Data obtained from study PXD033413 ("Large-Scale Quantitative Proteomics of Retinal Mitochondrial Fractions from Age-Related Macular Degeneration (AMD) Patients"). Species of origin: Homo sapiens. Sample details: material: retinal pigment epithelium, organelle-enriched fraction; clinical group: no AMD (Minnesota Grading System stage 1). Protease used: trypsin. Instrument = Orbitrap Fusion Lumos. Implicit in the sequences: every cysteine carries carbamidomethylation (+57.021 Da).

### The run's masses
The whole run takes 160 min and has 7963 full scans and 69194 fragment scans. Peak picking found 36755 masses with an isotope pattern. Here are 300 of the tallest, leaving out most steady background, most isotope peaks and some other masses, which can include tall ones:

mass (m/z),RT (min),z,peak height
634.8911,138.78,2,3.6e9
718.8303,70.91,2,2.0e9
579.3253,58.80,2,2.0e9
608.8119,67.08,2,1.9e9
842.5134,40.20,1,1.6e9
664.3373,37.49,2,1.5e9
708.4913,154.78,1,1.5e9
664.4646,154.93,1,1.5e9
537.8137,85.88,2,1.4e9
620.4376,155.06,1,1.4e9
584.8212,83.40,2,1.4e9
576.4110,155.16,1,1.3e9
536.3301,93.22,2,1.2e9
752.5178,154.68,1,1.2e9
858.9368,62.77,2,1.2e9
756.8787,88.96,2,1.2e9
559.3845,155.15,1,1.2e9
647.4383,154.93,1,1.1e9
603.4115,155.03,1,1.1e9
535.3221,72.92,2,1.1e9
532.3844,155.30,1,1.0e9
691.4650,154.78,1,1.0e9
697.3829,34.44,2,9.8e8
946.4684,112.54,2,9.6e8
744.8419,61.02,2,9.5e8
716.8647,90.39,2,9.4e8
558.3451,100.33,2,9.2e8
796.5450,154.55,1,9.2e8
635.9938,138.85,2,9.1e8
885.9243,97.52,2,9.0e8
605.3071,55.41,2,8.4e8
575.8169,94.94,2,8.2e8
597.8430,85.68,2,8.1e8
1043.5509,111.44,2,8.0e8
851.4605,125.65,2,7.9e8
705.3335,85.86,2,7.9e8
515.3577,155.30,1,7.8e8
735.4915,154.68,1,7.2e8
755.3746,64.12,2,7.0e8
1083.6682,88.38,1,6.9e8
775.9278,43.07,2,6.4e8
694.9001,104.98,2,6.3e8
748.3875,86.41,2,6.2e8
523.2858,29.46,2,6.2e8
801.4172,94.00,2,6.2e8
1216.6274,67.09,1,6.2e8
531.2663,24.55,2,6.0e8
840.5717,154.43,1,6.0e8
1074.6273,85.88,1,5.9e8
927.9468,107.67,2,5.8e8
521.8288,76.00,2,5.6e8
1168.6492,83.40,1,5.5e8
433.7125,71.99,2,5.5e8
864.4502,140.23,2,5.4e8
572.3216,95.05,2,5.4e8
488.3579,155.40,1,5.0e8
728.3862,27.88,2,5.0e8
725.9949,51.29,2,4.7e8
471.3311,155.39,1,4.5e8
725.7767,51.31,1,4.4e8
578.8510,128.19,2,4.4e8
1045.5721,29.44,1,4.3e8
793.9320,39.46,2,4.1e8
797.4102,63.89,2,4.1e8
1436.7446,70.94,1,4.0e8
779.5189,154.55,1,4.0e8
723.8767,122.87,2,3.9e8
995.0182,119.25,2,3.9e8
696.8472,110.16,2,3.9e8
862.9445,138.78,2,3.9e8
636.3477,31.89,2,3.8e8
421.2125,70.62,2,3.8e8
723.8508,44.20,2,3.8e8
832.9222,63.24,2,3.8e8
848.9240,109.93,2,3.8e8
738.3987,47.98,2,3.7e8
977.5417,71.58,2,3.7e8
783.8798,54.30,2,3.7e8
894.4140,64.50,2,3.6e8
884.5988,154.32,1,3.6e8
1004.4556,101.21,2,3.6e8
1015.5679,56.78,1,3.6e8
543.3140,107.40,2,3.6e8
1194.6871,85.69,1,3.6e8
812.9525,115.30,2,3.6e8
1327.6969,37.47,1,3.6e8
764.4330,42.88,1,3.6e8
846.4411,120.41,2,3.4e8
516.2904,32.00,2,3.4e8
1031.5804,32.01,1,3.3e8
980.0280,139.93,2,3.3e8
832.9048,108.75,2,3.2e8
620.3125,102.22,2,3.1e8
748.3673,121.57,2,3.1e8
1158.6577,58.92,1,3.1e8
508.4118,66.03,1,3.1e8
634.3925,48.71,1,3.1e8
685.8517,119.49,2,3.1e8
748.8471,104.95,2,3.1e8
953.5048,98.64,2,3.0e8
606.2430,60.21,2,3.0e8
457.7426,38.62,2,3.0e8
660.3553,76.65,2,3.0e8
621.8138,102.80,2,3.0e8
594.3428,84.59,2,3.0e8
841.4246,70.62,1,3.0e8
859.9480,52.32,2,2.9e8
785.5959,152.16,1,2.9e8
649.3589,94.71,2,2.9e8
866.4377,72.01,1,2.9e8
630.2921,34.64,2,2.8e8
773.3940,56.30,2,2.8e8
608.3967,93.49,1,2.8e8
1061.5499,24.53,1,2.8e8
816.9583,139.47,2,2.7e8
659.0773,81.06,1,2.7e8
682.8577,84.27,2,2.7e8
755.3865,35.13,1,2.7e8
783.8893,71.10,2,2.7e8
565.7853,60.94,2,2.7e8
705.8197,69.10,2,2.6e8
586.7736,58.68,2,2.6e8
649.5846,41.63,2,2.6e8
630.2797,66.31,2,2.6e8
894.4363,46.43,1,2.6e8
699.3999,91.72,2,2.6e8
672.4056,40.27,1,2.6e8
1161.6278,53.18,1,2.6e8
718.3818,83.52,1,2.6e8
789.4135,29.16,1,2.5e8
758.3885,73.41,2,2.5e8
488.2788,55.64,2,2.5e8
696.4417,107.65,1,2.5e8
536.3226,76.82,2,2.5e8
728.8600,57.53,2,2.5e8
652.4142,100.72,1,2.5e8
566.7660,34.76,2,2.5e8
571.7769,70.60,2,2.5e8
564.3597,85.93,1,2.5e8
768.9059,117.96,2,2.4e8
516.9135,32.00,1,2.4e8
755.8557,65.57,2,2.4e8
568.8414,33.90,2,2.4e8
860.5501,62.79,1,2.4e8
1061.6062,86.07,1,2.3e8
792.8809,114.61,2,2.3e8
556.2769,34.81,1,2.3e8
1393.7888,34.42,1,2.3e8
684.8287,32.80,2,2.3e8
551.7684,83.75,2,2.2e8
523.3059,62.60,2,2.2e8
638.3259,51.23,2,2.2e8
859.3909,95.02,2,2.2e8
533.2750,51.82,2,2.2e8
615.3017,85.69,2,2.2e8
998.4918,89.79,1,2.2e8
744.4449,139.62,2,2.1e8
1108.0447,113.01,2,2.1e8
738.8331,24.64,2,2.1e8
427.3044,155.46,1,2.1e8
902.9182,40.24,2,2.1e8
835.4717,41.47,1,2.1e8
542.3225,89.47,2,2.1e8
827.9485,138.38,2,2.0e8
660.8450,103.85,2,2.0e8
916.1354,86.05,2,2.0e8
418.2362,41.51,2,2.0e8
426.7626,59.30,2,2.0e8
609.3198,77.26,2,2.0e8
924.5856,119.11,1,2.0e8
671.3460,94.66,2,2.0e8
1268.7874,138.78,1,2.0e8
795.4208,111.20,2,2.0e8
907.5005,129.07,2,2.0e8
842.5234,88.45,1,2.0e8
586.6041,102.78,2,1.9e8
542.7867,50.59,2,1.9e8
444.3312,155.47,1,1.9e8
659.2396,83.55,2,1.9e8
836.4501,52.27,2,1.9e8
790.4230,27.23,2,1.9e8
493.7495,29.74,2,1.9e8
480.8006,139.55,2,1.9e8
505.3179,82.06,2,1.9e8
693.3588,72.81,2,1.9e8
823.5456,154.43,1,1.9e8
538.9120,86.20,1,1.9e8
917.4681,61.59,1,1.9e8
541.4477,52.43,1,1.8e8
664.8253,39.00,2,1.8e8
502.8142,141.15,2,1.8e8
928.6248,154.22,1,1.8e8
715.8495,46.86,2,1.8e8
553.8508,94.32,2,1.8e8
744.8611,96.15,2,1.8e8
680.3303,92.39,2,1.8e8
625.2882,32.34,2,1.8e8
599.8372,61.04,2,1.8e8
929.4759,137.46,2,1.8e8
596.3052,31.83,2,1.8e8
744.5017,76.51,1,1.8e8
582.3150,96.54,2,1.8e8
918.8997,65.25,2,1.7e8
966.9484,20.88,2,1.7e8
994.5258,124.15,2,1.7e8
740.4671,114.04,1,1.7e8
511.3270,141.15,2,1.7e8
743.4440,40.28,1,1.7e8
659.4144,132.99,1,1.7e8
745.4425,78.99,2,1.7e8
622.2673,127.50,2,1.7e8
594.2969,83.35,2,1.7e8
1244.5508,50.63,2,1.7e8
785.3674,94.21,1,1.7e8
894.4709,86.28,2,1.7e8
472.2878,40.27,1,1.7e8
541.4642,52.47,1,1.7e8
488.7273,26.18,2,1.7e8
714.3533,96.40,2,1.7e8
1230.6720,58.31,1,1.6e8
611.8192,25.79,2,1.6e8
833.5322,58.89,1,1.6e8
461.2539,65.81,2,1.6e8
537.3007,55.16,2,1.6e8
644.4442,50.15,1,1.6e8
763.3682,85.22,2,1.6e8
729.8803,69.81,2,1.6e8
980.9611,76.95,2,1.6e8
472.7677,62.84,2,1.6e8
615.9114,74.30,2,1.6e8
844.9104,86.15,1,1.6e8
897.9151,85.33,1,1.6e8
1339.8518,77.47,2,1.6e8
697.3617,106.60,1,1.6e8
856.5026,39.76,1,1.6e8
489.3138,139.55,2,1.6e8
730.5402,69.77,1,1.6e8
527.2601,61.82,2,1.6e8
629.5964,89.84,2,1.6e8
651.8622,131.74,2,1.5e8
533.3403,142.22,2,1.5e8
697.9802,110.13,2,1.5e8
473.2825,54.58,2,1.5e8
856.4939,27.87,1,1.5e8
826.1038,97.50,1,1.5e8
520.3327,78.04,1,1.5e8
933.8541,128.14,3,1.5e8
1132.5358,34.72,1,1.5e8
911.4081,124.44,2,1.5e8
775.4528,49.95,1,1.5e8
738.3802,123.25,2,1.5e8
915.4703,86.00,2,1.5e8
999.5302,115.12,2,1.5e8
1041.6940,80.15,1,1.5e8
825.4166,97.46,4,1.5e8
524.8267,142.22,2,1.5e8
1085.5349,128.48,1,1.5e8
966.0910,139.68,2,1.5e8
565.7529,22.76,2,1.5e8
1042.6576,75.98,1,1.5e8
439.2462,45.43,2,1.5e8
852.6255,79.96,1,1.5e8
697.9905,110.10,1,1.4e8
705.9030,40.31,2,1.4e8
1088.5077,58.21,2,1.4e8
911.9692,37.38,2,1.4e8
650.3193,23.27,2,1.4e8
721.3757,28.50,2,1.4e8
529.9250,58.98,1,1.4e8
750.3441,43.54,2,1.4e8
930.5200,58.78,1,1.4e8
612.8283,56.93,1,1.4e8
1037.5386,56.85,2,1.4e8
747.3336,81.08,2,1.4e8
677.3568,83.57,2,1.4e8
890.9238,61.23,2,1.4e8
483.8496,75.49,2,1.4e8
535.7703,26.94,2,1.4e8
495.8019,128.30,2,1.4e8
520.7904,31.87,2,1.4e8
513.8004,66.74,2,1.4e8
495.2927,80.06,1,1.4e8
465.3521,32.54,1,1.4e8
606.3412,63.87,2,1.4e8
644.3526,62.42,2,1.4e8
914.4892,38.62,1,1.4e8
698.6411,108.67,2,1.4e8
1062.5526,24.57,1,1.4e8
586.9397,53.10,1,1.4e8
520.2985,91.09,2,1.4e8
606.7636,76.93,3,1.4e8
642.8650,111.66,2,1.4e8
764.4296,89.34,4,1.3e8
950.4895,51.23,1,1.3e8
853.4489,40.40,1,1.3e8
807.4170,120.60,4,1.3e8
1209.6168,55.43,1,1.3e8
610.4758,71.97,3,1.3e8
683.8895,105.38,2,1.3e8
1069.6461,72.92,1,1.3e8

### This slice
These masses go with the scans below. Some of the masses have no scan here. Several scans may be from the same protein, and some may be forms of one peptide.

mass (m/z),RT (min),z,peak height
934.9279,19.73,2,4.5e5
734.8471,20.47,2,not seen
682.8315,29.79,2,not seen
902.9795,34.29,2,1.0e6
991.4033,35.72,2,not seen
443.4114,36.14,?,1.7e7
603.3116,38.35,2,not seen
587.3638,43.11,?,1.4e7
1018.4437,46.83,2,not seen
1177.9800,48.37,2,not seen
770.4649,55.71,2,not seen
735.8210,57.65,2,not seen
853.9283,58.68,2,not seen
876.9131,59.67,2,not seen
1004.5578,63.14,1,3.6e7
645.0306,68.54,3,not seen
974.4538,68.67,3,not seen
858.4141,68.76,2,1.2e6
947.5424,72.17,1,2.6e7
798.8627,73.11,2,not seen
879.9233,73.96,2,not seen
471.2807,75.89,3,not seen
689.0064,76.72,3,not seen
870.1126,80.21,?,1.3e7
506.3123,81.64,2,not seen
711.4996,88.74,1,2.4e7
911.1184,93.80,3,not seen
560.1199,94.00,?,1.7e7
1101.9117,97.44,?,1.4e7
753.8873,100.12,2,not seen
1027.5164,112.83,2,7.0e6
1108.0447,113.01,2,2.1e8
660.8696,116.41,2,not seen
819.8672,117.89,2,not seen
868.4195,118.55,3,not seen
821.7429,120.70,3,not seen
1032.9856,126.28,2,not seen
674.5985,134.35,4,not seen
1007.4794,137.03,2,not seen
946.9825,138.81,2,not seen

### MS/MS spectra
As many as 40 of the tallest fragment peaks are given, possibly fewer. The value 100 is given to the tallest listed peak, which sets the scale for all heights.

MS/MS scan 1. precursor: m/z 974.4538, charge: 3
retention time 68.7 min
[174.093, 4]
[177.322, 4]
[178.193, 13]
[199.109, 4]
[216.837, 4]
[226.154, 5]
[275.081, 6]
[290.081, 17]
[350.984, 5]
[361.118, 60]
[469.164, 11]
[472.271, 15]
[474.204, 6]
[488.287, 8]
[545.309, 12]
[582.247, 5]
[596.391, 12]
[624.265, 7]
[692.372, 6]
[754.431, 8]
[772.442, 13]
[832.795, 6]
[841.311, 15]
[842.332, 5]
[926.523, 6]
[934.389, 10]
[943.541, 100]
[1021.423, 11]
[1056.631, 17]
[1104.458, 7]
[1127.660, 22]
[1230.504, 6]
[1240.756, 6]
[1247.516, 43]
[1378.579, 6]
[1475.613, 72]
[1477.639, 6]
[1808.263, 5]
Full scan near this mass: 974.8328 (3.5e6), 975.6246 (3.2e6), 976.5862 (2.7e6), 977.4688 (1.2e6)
Proposed peptide: NCGHIFCNTCSSNELALPSYPKPVR 0.90
Assignments: b2 275.081; b4 469.164; y8^2 472.271; b5 582.247; y5 596.391; b14-NH3^2 832.795; b14^2 841.311; y8-NH3 926.523; y8 943.541; y9 1056.631; y10 1127.660; y11 1240.756

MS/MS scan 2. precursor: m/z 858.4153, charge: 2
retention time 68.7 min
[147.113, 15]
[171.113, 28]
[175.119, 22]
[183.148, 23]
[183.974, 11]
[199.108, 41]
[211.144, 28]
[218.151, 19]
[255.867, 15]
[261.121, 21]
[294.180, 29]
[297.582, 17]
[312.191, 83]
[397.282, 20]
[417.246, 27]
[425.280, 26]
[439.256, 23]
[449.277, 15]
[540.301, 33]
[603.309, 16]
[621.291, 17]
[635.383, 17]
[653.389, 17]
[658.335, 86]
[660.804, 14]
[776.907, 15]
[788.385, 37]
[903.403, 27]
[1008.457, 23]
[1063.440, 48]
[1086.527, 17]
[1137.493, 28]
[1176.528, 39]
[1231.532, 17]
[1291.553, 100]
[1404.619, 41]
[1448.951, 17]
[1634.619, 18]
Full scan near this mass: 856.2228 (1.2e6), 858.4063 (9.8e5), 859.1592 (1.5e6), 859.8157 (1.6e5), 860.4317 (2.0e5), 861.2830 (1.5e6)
Proposed peptide: TPLIDLCDGQADQAAK 0.99
Assignments: y1 147.113; a2 171.113; int PL-CO 183.148; b2 199.108; int PL 211.144; y2 218.151; b3-H2O 294.180; b3 312.191; a4 397.282; y4 417.246; b4 425.280; int PLID 439.256; b5 540.301; y6 603.309; b6-H2O 635.383; b6 653.389; y8 788.385; y9 903.403; y10 1063.440; y11 1176.528; y12 1291.553; y13 1404.619

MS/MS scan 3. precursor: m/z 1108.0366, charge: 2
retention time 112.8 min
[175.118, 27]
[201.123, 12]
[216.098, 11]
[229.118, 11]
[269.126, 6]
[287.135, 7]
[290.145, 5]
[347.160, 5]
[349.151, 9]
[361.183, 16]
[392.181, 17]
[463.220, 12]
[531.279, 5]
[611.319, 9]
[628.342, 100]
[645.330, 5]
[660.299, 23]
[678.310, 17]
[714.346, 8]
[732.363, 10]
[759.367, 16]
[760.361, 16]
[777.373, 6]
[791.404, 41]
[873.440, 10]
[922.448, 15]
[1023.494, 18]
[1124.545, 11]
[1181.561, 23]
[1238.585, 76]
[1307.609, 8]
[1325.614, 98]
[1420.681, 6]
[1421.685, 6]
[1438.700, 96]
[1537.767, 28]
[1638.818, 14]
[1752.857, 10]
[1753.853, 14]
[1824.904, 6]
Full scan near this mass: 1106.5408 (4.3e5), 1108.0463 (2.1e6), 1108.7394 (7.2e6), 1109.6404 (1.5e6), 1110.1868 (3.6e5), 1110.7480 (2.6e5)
Proposed peptide: DLYANTVLSGGTTMYPGIADR 0.99
Assignments: y1 175.118; a2 201.123; int NT 216.098; b2 229.118; int ANT-H2O 269.126; int ANT 287.135; y2 290.145; int YAN 349.151; y3 361.183; b3 392.181; b4 463.220; y6-NH3 611.319; y6 628.342; b6-H2O 660.299; b6 678.310; b7-H2O 759.367; b7 777.373; y7 791.404; b8-NH3 873.440; y8 922.448; y9 1023.494; y10 1124.545; y11 1181.561; y12 1238.585; y13-H2O 1307.609; y13 1325.614; y14-H2O 1420.681; y14-NH3 1421.685; y14 1438.700; y15 1537.767; y16 1638.818; y17 1752.857; y17 iso1 1753.853

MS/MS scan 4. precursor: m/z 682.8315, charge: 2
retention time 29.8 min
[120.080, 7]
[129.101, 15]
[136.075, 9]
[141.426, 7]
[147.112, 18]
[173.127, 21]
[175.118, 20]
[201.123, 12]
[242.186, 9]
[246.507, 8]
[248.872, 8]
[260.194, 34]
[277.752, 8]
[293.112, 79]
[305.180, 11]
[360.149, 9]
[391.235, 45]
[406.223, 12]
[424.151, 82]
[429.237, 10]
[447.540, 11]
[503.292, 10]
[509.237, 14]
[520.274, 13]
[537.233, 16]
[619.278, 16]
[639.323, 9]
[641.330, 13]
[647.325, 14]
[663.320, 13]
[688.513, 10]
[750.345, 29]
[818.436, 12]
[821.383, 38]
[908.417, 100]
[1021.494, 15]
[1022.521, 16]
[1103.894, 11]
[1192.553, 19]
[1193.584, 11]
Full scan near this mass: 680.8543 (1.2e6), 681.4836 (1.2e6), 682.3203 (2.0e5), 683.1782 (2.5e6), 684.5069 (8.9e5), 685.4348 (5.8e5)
Proposed peptide: ATGNLSASCGSALR 0.99
Assignments: y1 175.118; y4-NH3 429.237; y5 503.292; y13^2 647.325; y6 663.320; y7 750.345; y8 821.383; y9 908.417; y10 1021.494; y12 1192.553

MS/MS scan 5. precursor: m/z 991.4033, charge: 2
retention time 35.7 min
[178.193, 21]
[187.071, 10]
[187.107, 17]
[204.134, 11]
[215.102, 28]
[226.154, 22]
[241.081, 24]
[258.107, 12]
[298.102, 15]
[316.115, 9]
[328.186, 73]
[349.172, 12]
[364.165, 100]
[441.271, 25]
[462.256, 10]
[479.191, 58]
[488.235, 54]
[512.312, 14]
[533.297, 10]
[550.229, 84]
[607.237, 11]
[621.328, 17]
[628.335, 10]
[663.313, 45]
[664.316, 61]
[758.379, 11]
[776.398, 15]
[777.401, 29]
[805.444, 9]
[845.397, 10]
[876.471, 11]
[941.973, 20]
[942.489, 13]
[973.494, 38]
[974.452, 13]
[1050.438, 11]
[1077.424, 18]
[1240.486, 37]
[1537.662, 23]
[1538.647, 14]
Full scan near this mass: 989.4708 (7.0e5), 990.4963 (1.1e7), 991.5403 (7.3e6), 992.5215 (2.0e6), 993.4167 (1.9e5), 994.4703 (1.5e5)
Proposed peptide: EGEEPTVYSDEEEPKDE 0.90
Assignments: b2 187.071; b3-H2O 298.102; b3 316.115; y4 488.235; y9 1077.424; y10 1240.486; y13 1537.662

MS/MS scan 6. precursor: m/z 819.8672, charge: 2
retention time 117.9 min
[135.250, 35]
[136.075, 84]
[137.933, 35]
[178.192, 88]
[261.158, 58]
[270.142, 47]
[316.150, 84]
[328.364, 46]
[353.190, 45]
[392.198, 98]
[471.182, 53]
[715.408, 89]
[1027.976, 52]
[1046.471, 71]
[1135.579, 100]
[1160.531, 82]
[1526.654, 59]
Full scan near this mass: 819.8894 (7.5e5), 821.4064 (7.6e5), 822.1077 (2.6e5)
Proposed peptide: SDLYNCFYAIMNK 0.90
Assignments: Y immonium 136.075; y2 261.158; b3 316.150; y3 392.198; y8 1046.471; y9 1160.531

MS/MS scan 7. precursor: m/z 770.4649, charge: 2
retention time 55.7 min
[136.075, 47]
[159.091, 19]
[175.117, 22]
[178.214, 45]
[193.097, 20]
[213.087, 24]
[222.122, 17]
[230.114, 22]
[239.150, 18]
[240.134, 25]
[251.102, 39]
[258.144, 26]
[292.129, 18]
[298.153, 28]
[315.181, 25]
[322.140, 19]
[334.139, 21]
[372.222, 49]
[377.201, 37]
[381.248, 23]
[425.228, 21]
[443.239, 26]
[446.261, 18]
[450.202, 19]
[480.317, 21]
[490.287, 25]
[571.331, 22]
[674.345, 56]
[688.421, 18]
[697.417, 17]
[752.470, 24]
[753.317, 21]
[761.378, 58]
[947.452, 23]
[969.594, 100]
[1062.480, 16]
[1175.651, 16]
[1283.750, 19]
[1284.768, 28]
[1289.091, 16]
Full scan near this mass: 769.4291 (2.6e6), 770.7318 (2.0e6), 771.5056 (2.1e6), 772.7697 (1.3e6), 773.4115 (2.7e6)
Proposed peptide: KQWKPALVVLTEK 0.99
Assignments: W immonium 159.091; b2-H2O 239.150; b2-NH3 240.134; y2-H2O 258.144; y3 377.201; int PALV 381.248; b3-H2O 425.228; b3 443.239; int PALVV 480.317; y4 490.287; b4 571.331; y6 688.421; b12^2 697.417; y9 969.594; y11 1283.750

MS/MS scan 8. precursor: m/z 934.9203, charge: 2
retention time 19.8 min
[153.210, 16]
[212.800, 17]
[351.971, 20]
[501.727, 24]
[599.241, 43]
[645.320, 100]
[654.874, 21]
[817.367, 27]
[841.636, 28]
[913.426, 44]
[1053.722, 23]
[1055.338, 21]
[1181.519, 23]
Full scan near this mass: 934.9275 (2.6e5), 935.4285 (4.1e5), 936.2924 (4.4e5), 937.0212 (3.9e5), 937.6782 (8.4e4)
Proposed peptide: TGSHSEPQ[Deamidated]ARGDPGDQTK 0.55
Assignments: b6 599.241; y6 645.320; y8 817.367

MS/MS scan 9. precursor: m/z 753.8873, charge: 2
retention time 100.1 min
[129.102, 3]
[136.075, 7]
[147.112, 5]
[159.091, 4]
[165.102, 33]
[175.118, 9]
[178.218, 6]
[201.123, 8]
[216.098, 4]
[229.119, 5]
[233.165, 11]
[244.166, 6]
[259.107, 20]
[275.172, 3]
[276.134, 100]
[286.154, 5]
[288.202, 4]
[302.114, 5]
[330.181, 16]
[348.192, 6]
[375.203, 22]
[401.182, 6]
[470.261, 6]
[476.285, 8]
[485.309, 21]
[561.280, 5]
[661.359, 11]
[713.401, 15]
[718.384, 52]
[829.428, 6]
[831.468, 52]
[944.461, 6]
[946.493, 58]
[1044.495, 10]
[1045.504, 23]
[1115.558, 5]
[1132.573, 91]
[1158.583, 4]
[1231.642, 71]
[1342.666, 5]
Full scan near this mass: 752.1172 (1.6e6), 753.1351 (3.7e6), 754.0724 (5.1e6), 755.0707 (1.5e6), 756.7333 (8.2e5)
Proposed peptide: FQVWDLGGQTSIR 0.99
Assignments: W immonium 159.091; y1 175.118; int SI 201.123; int DL 229.119; b2-NH3 259.107; b2 276.134; int VW 286.154; y2 288.202; int WD 302.114; b3 375.203; int VWD 401.182; y4 476.285; b4 561.280; y6 661.359; y7 718.384; y8 831.468; y9 946.493; y10 1132.573; y11 1231.642; y12-NH3 1342.666

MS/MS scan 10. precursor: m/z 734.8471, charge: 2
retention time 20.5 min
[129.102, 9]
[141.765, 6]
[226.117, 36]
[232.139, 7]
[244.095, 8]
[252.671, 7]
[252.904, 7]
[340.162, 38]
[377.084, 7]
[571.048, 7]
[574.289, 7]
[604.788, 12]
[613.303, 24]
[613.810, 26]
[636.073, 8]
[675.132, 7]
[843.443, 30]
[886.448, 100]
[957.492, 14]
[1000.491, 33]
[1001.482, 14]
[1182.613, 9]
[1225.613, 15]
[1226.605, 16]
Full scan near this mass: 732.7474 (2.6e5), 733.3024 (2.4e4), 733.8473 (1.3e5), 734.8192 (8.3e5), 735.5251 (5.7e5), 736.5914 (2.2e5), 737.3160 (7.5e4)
Proposed peptide: NEPQNPGANSAR[Deamidated]GR 0.65
Assignments: int PQ 226.117; y2 232.139; b2 244.095; int PQN 340.162; y12-NH3^2 604.788; y12^2 613.303; y12^2 iso1 613.810; y9 886.448; y10 1000.491; y12 1225.613

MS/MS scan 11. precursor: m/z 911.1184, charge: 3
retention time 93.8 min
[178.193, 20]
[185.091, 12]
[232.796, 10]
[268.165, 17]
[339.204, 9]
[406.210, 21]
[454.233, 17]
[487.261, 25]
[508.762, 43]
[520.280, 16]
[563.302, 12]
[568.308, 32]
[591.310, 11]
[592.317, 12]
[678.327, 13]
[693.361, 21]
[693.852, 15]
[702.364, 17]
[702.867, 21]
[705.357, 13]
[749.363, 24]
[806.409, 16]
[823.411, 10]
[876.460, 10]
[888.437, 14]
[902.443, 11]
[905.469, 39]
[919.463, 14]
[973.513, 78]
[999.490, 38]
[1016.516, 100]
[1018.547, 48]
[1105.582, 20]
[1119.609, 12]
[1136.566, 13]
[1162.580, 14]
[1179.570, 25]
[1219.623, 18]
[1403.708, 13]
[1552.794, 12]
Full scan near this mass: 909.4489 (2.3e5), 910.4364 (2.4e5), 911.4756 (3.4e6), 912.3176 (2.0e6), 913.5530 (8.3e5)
Proposed peptide: KDLYANTVLSGGTTMYPGIADR[Deamidated]MQK 0.90
Assignments: int PGI 268.165; b3-H2O 339.204; y3 406.210; y9^2 508.762; b4 520.280; y4 563.302; b5 591.310; y5 678.327; b14-H2O^2 702.364; b14-NH3^2 702.867; b6 705.357; y6 749.363; b7 806.409; b8-NH3 888.437; y8-NH3 902.443; b8 905.469; y8 919.463; y9-NH3 999.490; y9 1016.516; b9 1018.547; b10 1105.582; y10 1179.570; b12 1219.623; b14-H2O 1403.708; b15 1552.794

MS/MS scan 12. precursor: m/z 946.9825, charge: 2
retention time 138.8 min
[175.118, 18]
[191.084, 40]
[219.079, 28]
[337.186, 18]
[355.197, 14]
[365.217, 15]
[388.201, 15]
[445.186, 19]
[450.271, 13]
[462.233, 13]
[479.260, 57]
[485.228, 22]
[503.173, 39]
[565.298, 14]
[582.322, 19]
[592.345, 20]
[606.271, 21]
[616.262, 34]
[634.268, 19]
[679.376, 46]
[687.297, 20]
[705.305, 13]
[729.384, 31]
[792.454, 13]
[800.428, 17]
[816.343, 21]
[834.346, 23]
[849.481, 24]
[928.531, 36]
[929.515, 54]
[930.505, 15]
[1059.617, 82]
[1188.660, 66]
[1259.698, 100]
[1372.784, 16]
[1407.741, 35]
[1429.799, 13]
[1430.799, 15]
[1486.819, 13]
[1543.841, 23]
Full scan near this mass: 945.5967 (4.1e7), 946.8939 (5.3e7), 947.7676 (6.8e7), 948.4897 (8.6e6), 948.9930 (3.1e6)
Proposed peptide: SMMGGGLAEIPGLSINFAK 0.98
Assignments: a2 191.084; b2 219.079; int PGLS 355.197; y3 365.217; y4-NH3 462.233; y4 479.260; b6-H2O 503.173; int PGLSIN 582.322; y5 592.345; a7 606.271; b7-H2O 616.262; b7 634.268; y6 679.376; b8-H2O 687.297; b8 705.305; y7 792.454; b9-H2O 816.343; b9 834.346; y8 849.481; y9-H2O 928.531; y9-NH3 929.515; y10 1059.617; y11 1188.660; y12 1259.698; y13 1372.784; y14 1429.799; y14 iso1 1430.799; y15 1486.819; y16 1543.841

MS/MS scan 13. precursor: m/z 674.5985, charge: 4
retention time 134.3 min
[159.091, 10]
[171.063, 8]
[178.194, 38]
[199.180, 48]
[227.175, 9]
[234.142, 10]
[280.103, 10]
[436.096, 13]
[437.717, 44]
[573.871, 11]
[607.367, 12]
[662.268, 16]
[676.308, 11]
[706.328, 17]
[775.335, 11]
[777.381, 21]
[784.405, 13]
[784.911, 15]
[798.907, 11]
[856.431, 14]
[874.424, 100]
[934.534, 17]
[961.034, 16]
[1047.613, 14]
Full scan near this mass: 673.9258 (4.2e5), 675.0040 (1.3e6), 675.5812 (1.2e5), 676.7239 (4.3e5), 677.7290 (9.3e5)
Proposed peptide: LICCDILDVLDKHLIPAANTGESK 0.90
Assignments: a2 199.180; b2 227.175; y2 234.142; int CCD 436.096; y9^2 437.717; b5 662.268; y7 706.328; b6 775.335; y8 777.381; y9-H2O 856.431; y9 874.424; y18^2 961.034

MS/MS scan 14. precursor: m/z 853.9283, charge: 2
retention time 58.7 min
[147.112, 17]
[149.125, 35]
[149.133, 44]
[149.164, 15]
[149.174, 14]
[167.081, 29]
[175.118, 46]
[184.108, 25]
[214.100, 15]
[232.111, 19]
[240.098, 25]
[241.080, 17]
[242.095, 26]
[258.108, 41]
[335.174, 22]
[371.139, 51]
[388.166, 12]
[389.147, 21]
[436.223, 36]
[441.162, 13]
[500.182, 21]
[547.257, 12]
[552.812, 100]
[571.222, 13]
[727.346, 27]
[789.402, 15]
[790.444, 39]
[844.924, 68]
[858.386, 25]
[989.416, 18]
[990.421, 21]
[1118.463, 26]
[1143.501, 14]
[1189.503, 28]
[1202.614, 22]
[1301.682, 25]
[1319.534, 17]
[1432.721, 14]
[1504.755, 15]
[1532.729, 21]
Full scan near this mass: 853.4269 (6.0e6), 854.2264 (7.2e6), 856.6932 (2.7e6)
Proposed peptide: EQMVDASRPELLYR 0.99
Assignments: y1 175.118; b2-H2O 240.098; b2-NH3 241.080; b2 258.108; b3-H2O 371.139; b3 389.147; y9^2 552.812; y13^2 789.402; y6 790.444; parent-H2O^2 844.924; b10 1143.501; y10-NH3 1202.614; y11-NH3 1301.682; y12-NH3 1432.721; b13 1532.729
Probable second peptide in the scan: QMQEAEMMYQTGMK, 2+, precursor 853.36. Ions: y1 147.112; y3 335.174; b3 388.166; y4 436.223; y6 727.346; y7 858.386; y8 989.416; y9 1118.463; y10 1189.503

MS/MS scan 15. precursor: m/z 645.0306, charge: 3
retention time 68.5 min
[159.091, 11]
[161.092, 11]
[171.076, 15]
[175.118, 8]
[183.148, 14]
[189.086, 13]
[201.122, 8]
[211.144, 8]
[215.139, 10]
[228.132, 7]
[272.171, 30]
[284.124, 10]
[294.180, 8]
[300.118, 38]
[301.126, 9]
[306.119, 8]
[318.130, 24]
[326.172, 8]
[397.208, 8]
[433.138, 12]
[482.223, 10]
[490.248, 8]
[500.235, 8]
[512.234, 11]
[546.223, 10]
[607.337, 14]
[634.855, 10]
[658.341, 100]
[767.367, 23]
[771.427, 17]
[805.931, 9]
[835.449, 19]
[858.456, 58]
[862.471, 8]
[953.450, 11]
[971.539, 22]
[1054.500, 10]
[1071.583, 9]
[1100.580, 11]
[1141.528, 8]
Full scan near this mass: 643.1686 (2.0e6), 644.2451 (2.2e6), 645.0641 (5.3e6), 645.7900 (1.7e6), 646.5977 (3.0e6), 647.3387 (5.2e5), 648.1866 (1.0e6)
Proposed peptide: LPLDINPVVHPHGHIFK 0.90
Assignments: a2 183.148; b2 211.144; y2 294.180; y16^3 607.337; y7 835.449; y9 1071.583
Probable second peptide in the scan: TSEISIPADLDK, 2+, precursor 644.83. Ions: b2 189.086; b3 318.130; y4 490.248; y6 658.341; y7 771.427; y8 858.456; y9 971.539; y10 1100.580

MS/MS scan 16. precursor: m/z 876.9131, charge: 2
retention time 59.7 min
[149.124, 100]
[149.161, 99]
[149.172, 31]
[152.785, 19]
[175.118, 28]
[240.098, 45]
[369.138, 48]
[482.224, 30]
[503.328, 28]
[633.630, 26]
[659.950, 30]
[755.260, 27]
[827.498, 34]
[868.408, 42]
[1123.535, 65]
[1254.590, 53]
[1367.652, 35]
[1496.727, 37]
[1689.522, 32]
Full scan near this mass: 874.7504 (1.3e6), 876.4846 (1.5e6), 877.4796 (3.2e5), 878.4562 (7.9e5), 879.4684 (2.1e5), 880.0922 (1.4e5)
Proposed peptide: QQELMDENFDLSKR 0.90
Assignments: y1 175.118; b2-NH3 240.098; b3-NH3 369.138; b4-NH3 482.224; y4 503.328; parent-NH3^2 868.408; y9 1123.535; y10 1254.590; y11 1367.652; y12 1496.727

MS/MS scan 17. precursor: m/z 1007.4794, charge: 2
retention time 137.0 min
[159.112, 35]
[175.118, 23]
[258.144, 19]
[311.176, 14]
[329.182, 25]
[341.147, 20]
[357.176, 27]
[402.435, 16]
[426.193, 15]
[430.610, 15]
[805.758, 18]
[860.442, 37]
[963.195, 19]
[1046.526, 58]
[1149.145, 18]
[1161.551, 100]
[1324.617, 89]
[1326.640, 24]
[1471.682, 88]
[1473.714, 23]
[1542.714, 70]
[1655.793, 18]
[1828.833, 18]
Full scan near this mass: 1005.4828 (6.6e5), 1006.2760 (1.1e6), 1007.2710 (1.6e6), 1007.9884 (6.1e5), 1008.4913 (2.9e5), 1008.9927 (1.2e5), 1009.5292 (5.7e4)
Proposed peptide: no confident match

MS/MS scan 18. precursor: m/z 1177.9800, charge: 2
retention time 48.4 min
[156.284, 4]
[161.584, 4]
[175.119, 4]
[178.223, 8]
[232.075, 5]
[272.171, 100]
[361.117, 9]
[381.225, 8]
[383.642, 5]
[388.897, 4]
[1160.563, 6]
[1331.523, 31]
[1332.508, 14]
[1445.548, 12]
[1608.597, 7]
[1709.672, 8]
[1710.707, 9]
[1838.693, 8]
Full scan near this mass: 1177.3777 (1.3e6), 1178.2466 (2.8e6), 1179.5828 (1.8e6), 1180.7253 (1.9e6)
Proposed peptide: VSVCAETYNPDEEEEDTDPR 0.90
Assignments: y1 175.119; int CA 232.075; y2 272.171; int CAE 361.117; y11 1331.523; y12 1445.548; y14 1709.672; y15 1838.693

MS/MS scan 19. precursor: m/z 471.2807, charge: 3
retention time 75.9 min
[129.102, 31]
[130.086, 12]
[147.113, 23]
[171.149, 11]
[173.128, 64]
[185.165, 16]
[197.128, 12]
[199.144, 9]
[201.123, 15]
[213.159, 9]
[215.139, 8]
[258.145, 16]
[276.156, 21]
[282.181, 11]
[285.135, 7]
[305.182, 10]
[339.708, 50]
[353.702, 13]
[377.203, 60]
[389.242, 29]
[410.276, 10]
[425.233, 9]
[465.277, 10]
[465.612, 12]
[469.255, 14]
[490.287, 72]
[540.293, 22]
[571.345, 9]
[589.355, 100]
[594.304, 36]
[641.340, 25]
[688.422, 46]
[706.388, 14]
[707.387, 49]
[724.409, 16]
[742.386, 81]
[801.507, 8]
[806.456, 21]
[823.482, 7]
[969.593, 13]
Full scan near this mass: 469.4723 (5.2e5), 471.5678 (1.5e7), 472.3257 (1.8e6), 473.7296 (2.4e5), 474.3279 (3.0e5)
Against scan 7, the neutral mass is about 128.09 Da lighter. The peaks in common include that scan's y3, y4, y6 and y9.
Proposed peptide: QWKPALVVLTEK 0.99
Assignments: y1-H2O 129.102; y1-NH3 130.086; y1 147.113; int VV-CO 171.149; int LV-CO 185.165; int LT-H2O 197.128; int VV 199.144; int LV 213.159; int LT 215.139; y2-H2O 258.145; y2 276.156; int PAL 282.181; b6-H2O^2 353.702; y3 377.203; int KPAL 410.276; b3-H2O 425.233; parent-H2O^3 465.277; parent-H2O^3 iso1 465.612; y4 490.287; b4 540.293; y5-H2O 571.345; y5 589.355; b5-NH3 594.304; y6 688.422; b6-NH3 707.387; b6 724.409; y7 801.507; b7-NH3 806.456; b7 823.482; y9 969.593

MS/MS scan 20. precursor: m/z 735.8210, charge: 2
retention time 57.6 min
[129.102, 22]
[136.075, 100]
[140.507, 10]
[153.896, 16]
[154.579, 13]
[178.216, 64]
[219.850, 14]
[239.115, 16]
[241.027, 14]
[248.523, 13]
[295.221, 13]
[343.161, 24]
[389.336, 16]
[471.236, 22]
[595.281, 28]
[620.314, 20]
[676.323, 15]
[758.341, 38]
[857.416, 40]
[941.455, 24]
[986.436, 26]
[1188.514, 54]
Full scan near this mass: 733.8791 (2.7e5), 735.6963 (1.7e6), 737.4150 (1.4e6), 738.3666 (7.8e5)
Proposed peptide: HTLDQYVESDYT 0.90
Assignments: Y immonium 136.075; b2 239.115; b5 595.281; b6 758.341; b7 857.416; b10 1188.514

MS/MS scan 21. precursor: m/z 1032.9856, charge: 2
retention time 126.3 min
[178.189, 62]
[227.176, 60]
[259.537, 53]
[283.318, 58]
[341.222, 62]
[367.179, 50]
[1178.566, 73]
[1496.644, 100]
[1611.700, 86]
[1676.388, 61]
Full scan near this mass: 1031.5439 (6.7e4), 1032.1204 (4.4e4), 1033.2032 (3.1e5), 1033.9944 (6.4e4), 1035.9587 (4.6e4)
Proposed peptide: LLNLDGTCADSYSFVFSR 0.90
Assignments: b2 227.176; b3 341.222; y10 1178.566; y13 1496.644; y14 1611.700

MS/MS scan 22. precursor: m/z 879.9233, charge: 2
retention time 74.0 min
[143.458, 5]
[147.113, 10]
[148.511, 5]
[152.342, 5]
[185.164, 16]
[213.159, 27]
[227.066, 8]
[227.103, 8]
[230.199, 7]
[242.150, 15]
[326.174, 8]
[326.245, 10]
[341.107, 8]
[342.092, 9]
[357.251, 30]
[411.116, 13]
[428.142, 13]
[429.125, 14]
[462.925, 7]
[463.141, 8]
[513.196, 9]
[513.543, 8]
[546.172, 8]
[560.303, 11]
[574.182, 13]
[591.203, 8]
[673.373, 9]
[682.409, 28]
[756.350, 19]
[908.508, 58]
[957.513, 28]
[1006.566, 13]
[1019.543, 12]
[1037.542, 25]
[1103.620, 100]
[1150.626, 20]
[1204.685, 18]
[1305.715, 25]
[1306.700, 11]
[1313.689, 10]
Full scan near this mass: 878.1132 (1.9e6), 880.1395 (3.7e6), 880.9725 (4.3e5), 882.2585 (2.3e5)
Proposed peptide: QDDSYIEPEPVEPLK 0.99
Assignments: y1 147.113; b2-NH3 227.066; b3-H2O 341.107; b3-NH3 342.092; y3 357.251; b4-H2O 428.142; b4-NH3 429.125; b5-H2O 591.203; y6 682.409; y8 908.508; y9-H2O 1019.543; y9 1037.542; y10 1150.626; y11 1313.689
Probable second peptide in the scan: VLLQTTPPHVIGQLDK, 2+, precursor 880.01. Ions: b2 213.159; y5 560.303; y9 1006.566; y10 1103.620; y12 1305.715

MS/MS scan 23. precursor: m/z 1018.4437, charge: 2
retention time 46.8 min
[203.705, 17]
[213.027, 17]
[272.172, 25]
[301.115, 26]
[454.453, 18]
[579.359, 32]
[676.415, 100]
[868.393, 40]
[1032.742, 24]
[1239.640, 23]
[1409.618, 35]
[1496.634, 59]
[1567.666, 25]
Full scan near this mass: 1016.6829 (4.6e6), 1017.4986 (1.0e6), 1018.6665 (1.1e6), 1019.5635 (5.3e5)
Proposed peptide: GDQPAASGDSDDDEPPPLPR 0.90
Assignments: y2 272.172; b3 301.115; y5 579.359; y6 676.415; y17^2 868.393; y13 1409.618

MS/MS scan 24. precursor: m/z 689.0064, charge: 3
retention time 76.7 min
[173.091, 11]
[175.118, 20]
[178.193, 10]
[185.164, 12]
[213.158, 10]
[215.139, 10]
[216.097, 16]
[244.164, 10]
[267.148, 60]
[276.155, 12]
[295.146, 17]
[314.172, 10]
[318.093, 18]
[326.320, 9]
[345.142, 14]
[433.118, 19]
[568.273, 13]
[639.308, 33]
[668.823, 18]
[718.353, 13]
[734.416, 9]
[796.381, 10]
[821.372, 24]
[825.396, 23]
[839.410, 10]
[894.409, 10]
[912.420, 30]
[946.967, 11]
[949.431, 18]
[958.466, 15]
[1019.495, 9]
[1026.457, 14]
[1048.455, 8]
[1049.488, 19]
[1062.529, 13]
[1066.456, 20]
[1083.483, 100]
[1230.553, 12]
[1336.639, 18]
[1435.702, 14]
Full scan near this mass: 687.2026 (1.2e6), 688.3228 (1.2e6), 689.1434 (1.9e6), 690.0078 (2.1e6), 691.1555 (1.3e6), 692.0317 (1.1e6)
Proposed peptide: ATSQEIVSSISQEWKDEK 0.90
Assignments: b2 173.091; y2 276.155; y11^2 668.823; y12^2 718.353; y14^2 839.410; y16^2 946.967; y8 1049.488; y11 1336.639; y12 1435.702
Probable second peptide in the scan: FFGNSWAETYR, 2+, precursor 689.31. Ions: y1 175.118; b2 295.146; y4 568.273; y5 639.308; y7 912.420; y8 1026.457; y9 1083.483; y10 1230.553

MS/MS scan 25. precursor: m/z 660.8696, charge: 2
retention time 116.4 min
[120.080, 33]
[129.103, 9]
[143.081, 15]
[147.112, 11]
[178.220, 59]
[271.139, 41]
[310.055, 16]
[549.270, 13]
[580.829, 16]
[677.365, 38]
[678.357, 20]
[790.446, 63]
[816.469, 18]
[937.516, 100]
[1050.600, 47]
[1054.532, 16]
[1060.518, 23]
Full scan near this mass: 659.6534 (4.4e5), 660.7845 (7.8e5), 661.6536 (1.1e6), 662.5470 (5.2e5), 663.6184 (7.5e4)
Proposed peptide: AAQLFLCSLGLK 0.99
Assignments: F immonium 120.080; y1-H2O 129.103; b2 143.081; y1 147.112; b3 271.139; y10-H2O^2 580.829; y6 677.365; y7 790.446; y8 937.516; y9 1050.600

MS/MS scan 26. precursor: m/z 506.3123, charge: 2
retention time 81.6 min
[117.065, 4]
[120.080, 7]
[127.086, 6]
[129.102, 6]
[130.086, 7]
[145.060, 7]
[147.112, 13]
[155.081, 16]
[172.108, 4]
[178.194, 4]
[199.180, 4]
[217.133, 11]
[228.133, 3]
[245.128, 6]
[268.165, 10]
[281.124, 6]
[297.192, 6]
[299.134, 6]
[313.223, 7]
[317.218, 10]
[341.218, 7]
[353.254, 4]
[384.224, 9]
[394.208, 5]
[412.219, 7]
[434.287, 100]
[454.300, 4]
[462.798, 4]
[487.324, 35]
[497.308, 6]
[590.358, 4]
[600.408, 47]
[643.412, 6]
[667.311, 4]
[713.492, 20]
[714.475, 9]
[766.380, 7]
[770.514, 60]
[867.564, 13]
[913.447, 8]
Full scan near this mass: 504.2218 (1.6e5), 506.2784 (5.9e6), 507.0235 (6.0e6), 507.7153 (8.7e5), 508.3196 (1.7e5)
Proposed peptide: SGPGLIGLGIK 0.99
Assignments: a2 117.065; int GP-CO 127.086; y1-H2O 129.102; y1-NH3 130.086; b2 145.060; y1 147.112; int GP 155.081; int GLG 228.133; int PGL 268.165; b4-H2O 281.124; b4 299.134; y3 317.218; int GLIG 341.218; a5 384.224; b5-H2O 394.208; b5 412.219; y9^2 434.287; y10^2 462.798; y5 487.324; parent-H2O^2 497.308; y6 600.408; y7 713.492; y8 770.514; y9 867.564

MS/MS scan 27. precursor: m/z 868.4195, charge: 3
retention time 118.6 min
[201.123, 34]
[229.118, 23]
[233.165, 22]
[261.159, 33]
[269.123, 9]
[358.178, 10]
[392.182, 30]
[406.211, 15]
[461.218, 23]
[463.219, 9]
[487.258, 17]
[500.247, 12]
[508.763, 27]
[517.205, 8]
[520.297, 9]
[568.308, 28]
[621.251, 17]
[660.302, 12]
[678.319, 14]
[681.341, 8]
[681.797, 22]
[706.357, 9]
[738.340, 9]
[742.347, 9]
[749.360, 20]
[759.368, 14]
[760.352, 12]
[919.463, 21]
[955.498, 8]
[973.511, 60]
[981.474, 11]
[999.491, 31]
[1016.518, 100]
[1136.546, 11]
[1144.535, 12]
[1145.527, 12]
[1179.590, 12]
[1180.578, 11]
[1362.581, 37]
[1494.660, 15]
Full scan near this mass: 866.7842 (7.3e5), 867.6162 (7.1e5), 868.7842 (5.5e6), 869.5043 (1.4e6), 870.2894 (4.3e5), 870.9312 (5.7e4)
Proposed peptide: DLYANTVLSGGTTMYPGIADR[Deamidated]MQK 0.40
Assignments: a2 201.123; b2 229.118; b3 392.182; y3 406.211; b4 463.219; y9-NH3^2 500.247; y9^2 508.763; b6-H2O 660.302; y6 749.360; b7-H2O 759.368; b7-NH3 760.352; y8 919.463; y9-NH3 999.491; y9 1016.518; y10 1179.590

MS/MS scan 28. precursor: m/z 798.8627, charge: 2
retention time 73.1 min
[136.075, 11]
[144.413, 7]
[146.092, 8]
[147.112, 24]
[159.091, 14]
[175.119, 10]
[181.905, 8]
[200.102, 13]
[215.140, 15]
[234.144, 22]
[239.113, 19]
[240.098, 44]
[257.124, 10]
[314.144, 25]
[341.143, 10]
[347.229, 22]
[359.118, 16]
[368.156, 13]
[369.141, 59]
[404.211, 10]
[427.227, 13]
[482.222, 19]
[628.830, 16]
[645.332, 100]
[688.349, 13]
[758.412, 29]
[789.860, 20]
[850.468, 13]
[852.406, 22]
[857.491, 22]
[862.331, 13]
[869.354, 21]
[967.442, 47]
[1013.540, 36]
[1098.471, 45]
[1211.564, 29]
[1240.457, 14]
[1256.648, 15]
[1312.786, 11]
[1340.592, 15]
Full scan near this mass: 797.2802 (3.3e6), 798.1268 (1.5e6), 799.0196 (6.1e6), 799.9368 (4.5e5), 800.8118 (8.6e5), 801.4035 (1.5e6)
Compared with scan 16, the neutral mass is about 156.10 Da lighter. Moved by the same mass: that scan's y4 to 347.229 (y3 here), y9 to 967.442 (y8 here), y10 to 1098.471 (y9 here), y11 to 1211.564 (y10 here).
Proposed peptide: QQELMDENFDLSK 0.99
Assignments: y1 147.112; y2 234.144; b2-H2O 239.113; b2-NH3 240.098; b2 257.124; y3 347.229; int DEN 359.118; b3-H2O 368.156; b3-NH3 369.141; b4-NH3 482.222; parent-H2O^2 789.860; y7 852.406; y8 967.442; y9 1098.471; y10 1211.564; y11 1340.592

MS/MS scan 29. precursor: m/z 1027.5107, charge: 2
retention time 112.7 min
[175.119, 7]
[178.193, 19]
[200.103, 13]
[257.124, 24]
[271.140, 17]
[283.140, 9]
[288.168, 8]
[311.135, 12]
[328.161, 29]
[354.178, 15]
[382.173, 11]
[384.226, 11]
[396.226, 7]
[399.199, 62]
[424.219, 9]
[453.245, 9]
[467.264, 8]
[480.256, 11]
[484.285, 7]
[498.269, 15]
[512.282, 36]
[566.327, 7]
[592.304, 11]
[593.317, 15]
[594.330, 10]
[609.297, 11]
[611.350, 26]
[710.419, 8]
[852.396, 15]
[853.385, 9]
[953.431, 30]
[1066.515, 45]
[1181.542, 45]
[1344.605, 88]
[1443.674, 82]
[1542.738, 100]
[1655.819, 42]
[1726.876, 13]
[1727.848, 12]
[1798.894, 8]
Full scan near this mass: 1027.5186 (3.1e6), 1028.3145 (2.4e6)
Proposed peptide: GAQAAIVVYDITNEESFAR 0.99
Assignments: y1 175.119; int AQ 200.103; b3 257.124; int AQA 271.140; b4-NH3 311.135; b4 328.161; b5-NH3 382.173; int QAAI 384.226; b5 399.199; y4 480.256; a6 484.285; b6 512.282; b7-NH3 594.330; y5 609.297; b7 611.350; b8 710.419; y8 953.431; y9 1066.515; y10 1181.542; y11 1344.605; y12 1443.674; y13 1542.738; y14 1655.819; y15 1726.876

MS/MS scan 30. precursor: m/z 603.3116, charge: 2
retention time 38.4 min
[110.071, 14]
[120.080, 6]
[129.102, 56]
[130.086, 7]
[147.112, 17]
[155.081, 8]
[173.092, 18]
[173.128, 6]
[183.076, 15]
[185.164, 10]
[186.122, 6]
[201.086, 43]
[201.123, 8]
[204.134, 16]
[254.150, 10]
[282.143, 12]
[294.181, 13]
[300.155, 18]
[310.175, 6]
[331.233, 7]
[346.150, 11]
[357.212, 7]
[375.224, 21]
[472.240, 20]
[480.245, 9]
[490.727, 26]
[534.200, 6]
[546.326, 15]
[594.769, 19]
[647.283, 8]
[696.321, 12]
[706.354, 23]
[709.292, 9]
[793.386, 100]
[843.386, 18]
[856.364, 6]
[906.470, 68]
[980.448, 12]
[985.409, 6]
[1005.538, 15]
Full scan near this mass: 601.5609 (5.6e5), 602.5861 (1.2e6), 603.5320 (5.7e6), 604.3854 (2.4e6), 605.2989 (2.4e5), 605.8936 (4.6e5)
Proposed peptide: EAVLSCSQALK 0.99
Assignments: y1-H2O 129.102; y1-NH3 130.086; y1 147.112; a2 173.092; int LS-CO 173.128; b2-H2O 183.076; b2 201.086; int LS 201.123; b3-H2O 282.143; b3 300.155; y3 331.233; y5 546.326; y6 706.354; y7 793.386; y8 906.470; y9 1005.538
Probable second peptide in the scan: EPHFTDFEGK, 2+, precursor 603.77. Ions: y2 204.134; y4 480.245; y6 696.321; y7 843.386; y8 980.448

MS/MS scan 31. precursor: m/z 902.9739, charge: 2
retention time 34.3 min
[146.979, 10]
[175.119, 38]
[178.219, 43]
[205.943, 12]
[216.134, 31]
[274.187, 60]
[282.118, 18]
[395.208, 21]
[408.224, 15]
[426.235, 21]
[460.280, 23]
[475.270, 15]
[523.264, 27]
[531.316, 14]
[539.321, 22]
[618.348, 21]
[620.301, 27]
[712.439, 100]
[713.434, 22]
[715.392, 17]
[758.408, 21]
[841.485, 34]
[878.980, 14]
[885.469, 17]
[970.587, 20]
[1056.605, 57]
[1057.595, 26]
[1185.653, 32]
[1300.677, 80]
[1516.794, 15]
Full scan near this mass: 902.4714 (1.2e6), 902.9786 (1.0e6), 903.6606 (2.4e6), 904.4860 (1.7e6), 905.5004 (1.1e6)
Proposed peptide: AAFSKDESKEPIVEVR 0.99
Assignments: y1 175.119; int SK 216.134; y2 274.187; b6 620.301; y6 712.439; y13^2 758.408; y7 841.485; y9 1056.605; y10 1185.653; y11 1300.677

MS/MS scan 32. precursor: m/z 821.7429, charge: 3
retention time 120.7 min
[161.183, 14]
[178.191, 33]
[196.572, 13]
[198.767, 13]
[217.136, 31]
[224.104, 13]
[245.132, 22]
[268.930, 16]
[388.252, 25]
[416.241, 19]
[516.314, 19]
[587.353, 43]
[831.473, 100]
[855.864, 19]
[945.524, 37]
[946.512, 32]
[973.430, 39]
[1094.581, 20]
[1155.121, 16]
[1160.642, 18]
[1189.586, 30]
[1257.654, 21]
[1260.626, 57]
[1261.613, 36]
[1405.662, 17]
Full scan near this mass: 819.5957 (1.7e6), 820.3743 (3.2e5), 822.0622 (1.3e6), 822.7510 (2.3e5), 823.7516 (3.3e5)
Proposed peptide: VSNGAGTMSVSLVADENPFAQGALK 0.90
Assignments: y4 388.252; y8^2 416.241; y5 516.314; y6 587.353; y8 831.473; y9 945.524; y11 1189.586; y12 1260.626

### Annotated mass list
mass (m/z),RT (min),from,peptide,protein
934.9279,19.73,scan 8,TGSHSEPQ[Deamidated]ARGDPGDQTK (uncertain),"FAM120A, if the peptide is right"
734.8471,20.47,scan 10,NEPQNPGANSAR[Deamidated]GR (uncertain),"RAB5A, if the peptide is right"
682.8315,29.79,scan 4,ATGNLSASCGSALR,RUFY1
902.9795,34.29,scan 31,AAFSKDESKEPIVEVR,NCAM1
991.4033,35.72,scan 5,EGEEPTVYSDEEEPKDE,PGRMC1
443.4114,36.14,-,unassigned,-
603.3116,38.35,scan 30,EAVLSCSQALK,SKIC3
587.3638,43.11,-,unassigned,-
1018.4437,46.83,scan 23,GDQPAASGDSDDDEPPPLPR,PGRMC1
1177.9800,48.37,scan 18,VSVCAETYNPDEEEEDTDPR,PRKAR2A
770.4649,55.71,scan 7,KQWKPALVVLTEK,SNTB1
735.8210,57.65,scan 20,HTLDQYVESDYT,ARHGAP1
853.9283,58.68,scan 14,EQMVDASRPELLYR,MGAT1
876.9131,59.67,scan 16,QQELMDENFDLSKR,CALCOCO2
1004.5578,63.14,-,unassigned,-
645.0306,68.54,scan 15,LPLDINPVVHPHGHIFK,TTLL12
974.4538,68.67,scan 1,NCGHIFCNTCSSNELALPSYPKPVR,RUFY1
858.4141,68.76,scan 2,TPLIDLCDGQADQAAK,FAM120A
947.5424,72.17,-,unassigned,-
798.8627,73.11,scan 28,QQELMDENFDLSK,CALCOCO2
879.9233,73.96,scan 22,QDDSYIEPEPVEPLK,OSBPL8
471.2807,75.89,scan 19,QWKPALVVLTEK,SNTB1
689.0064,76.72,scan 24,ATSQEIVSSISQEWKDEK,PIP5K1B
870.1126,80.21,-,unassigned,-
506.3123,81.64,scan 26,SGPGLIGLGIK,SKIC3
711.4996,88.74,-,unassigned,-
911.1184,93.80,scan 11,KDLYANTVLSGGTTMYPGIADR[Deamidated]MQK,ACTB (or a close relative)
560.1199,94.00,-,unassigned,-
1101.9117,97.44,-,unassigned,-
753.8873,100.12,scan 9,FQVWDLGGQTSIR,ARL1
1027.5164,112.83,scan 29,GAQAAIVVYDITNEESFAR,RAB5A
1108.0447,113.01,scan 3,DLYANTVLSGGTTMYPGIADR,ACTB (or a close relative)
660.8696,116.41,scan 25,AAQLFLCSLGLK,DICER1
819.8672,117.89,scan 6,SDLYNCFYAIMNK,TBC1D23
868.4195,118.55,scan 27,DLYANTVLSGGTTMYPGIADR[Deamidated]MQK (only a guess),"ACTB (or a close relative), if the peptide is right"
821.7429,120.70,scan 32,VSNGAGTMSVSLVADENPFAQGALK,GSN
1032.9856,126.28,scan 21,LLNLDGTCADSYSFVFSR,RBP4
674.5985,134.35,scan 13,LICCDILDVLDKHLIPAANTGESK,YWHAE
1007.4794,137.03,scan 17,unassigned,-
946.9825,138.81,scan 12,SMMGGGLAEIPGLSINFAK,HSD17B4

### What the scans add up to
- Scans 1 and 4: 2 peptides of RUN and FYVE domain-containing protein 1 (RUFY1, Q96T51). These scans cover residues 73-86 and 666-690 of its 708 residues.
- Scans 3 and 11: 2 peptides of Actin, cytoplasmic 1 (ACTB, P60709). These scans cover residues 291-315 of its 375 residues. Each could also come from a close relative. Scan 27 may belong here too.
- Scans 5 and 23: 2 peptides of Membrane-associated progesterone receptor component 1 (PGRMC1, O00264). These scans cover residues 48-67 and 173-189 of its 195 residues.
- Scans 7 and 19: 2 peptides of Beta-1-syntrophin (SNTB1, Q13884). These scans cover residues 339-351 of its 538 residues.
- Scans 16 and 28: 2 peptides of Calcium-binding and coiled-coil domain-containing protein 2 (CALCOCO2, Q13137). These scans cover residues 300-313 of its 446 residues.
- Scans 26 and 30: 2 peptides of Superkiller complex protein 3 (SKIC3, Q6PGP7). These scans cover residues 271-281 and 324-334 of its 1564 residues.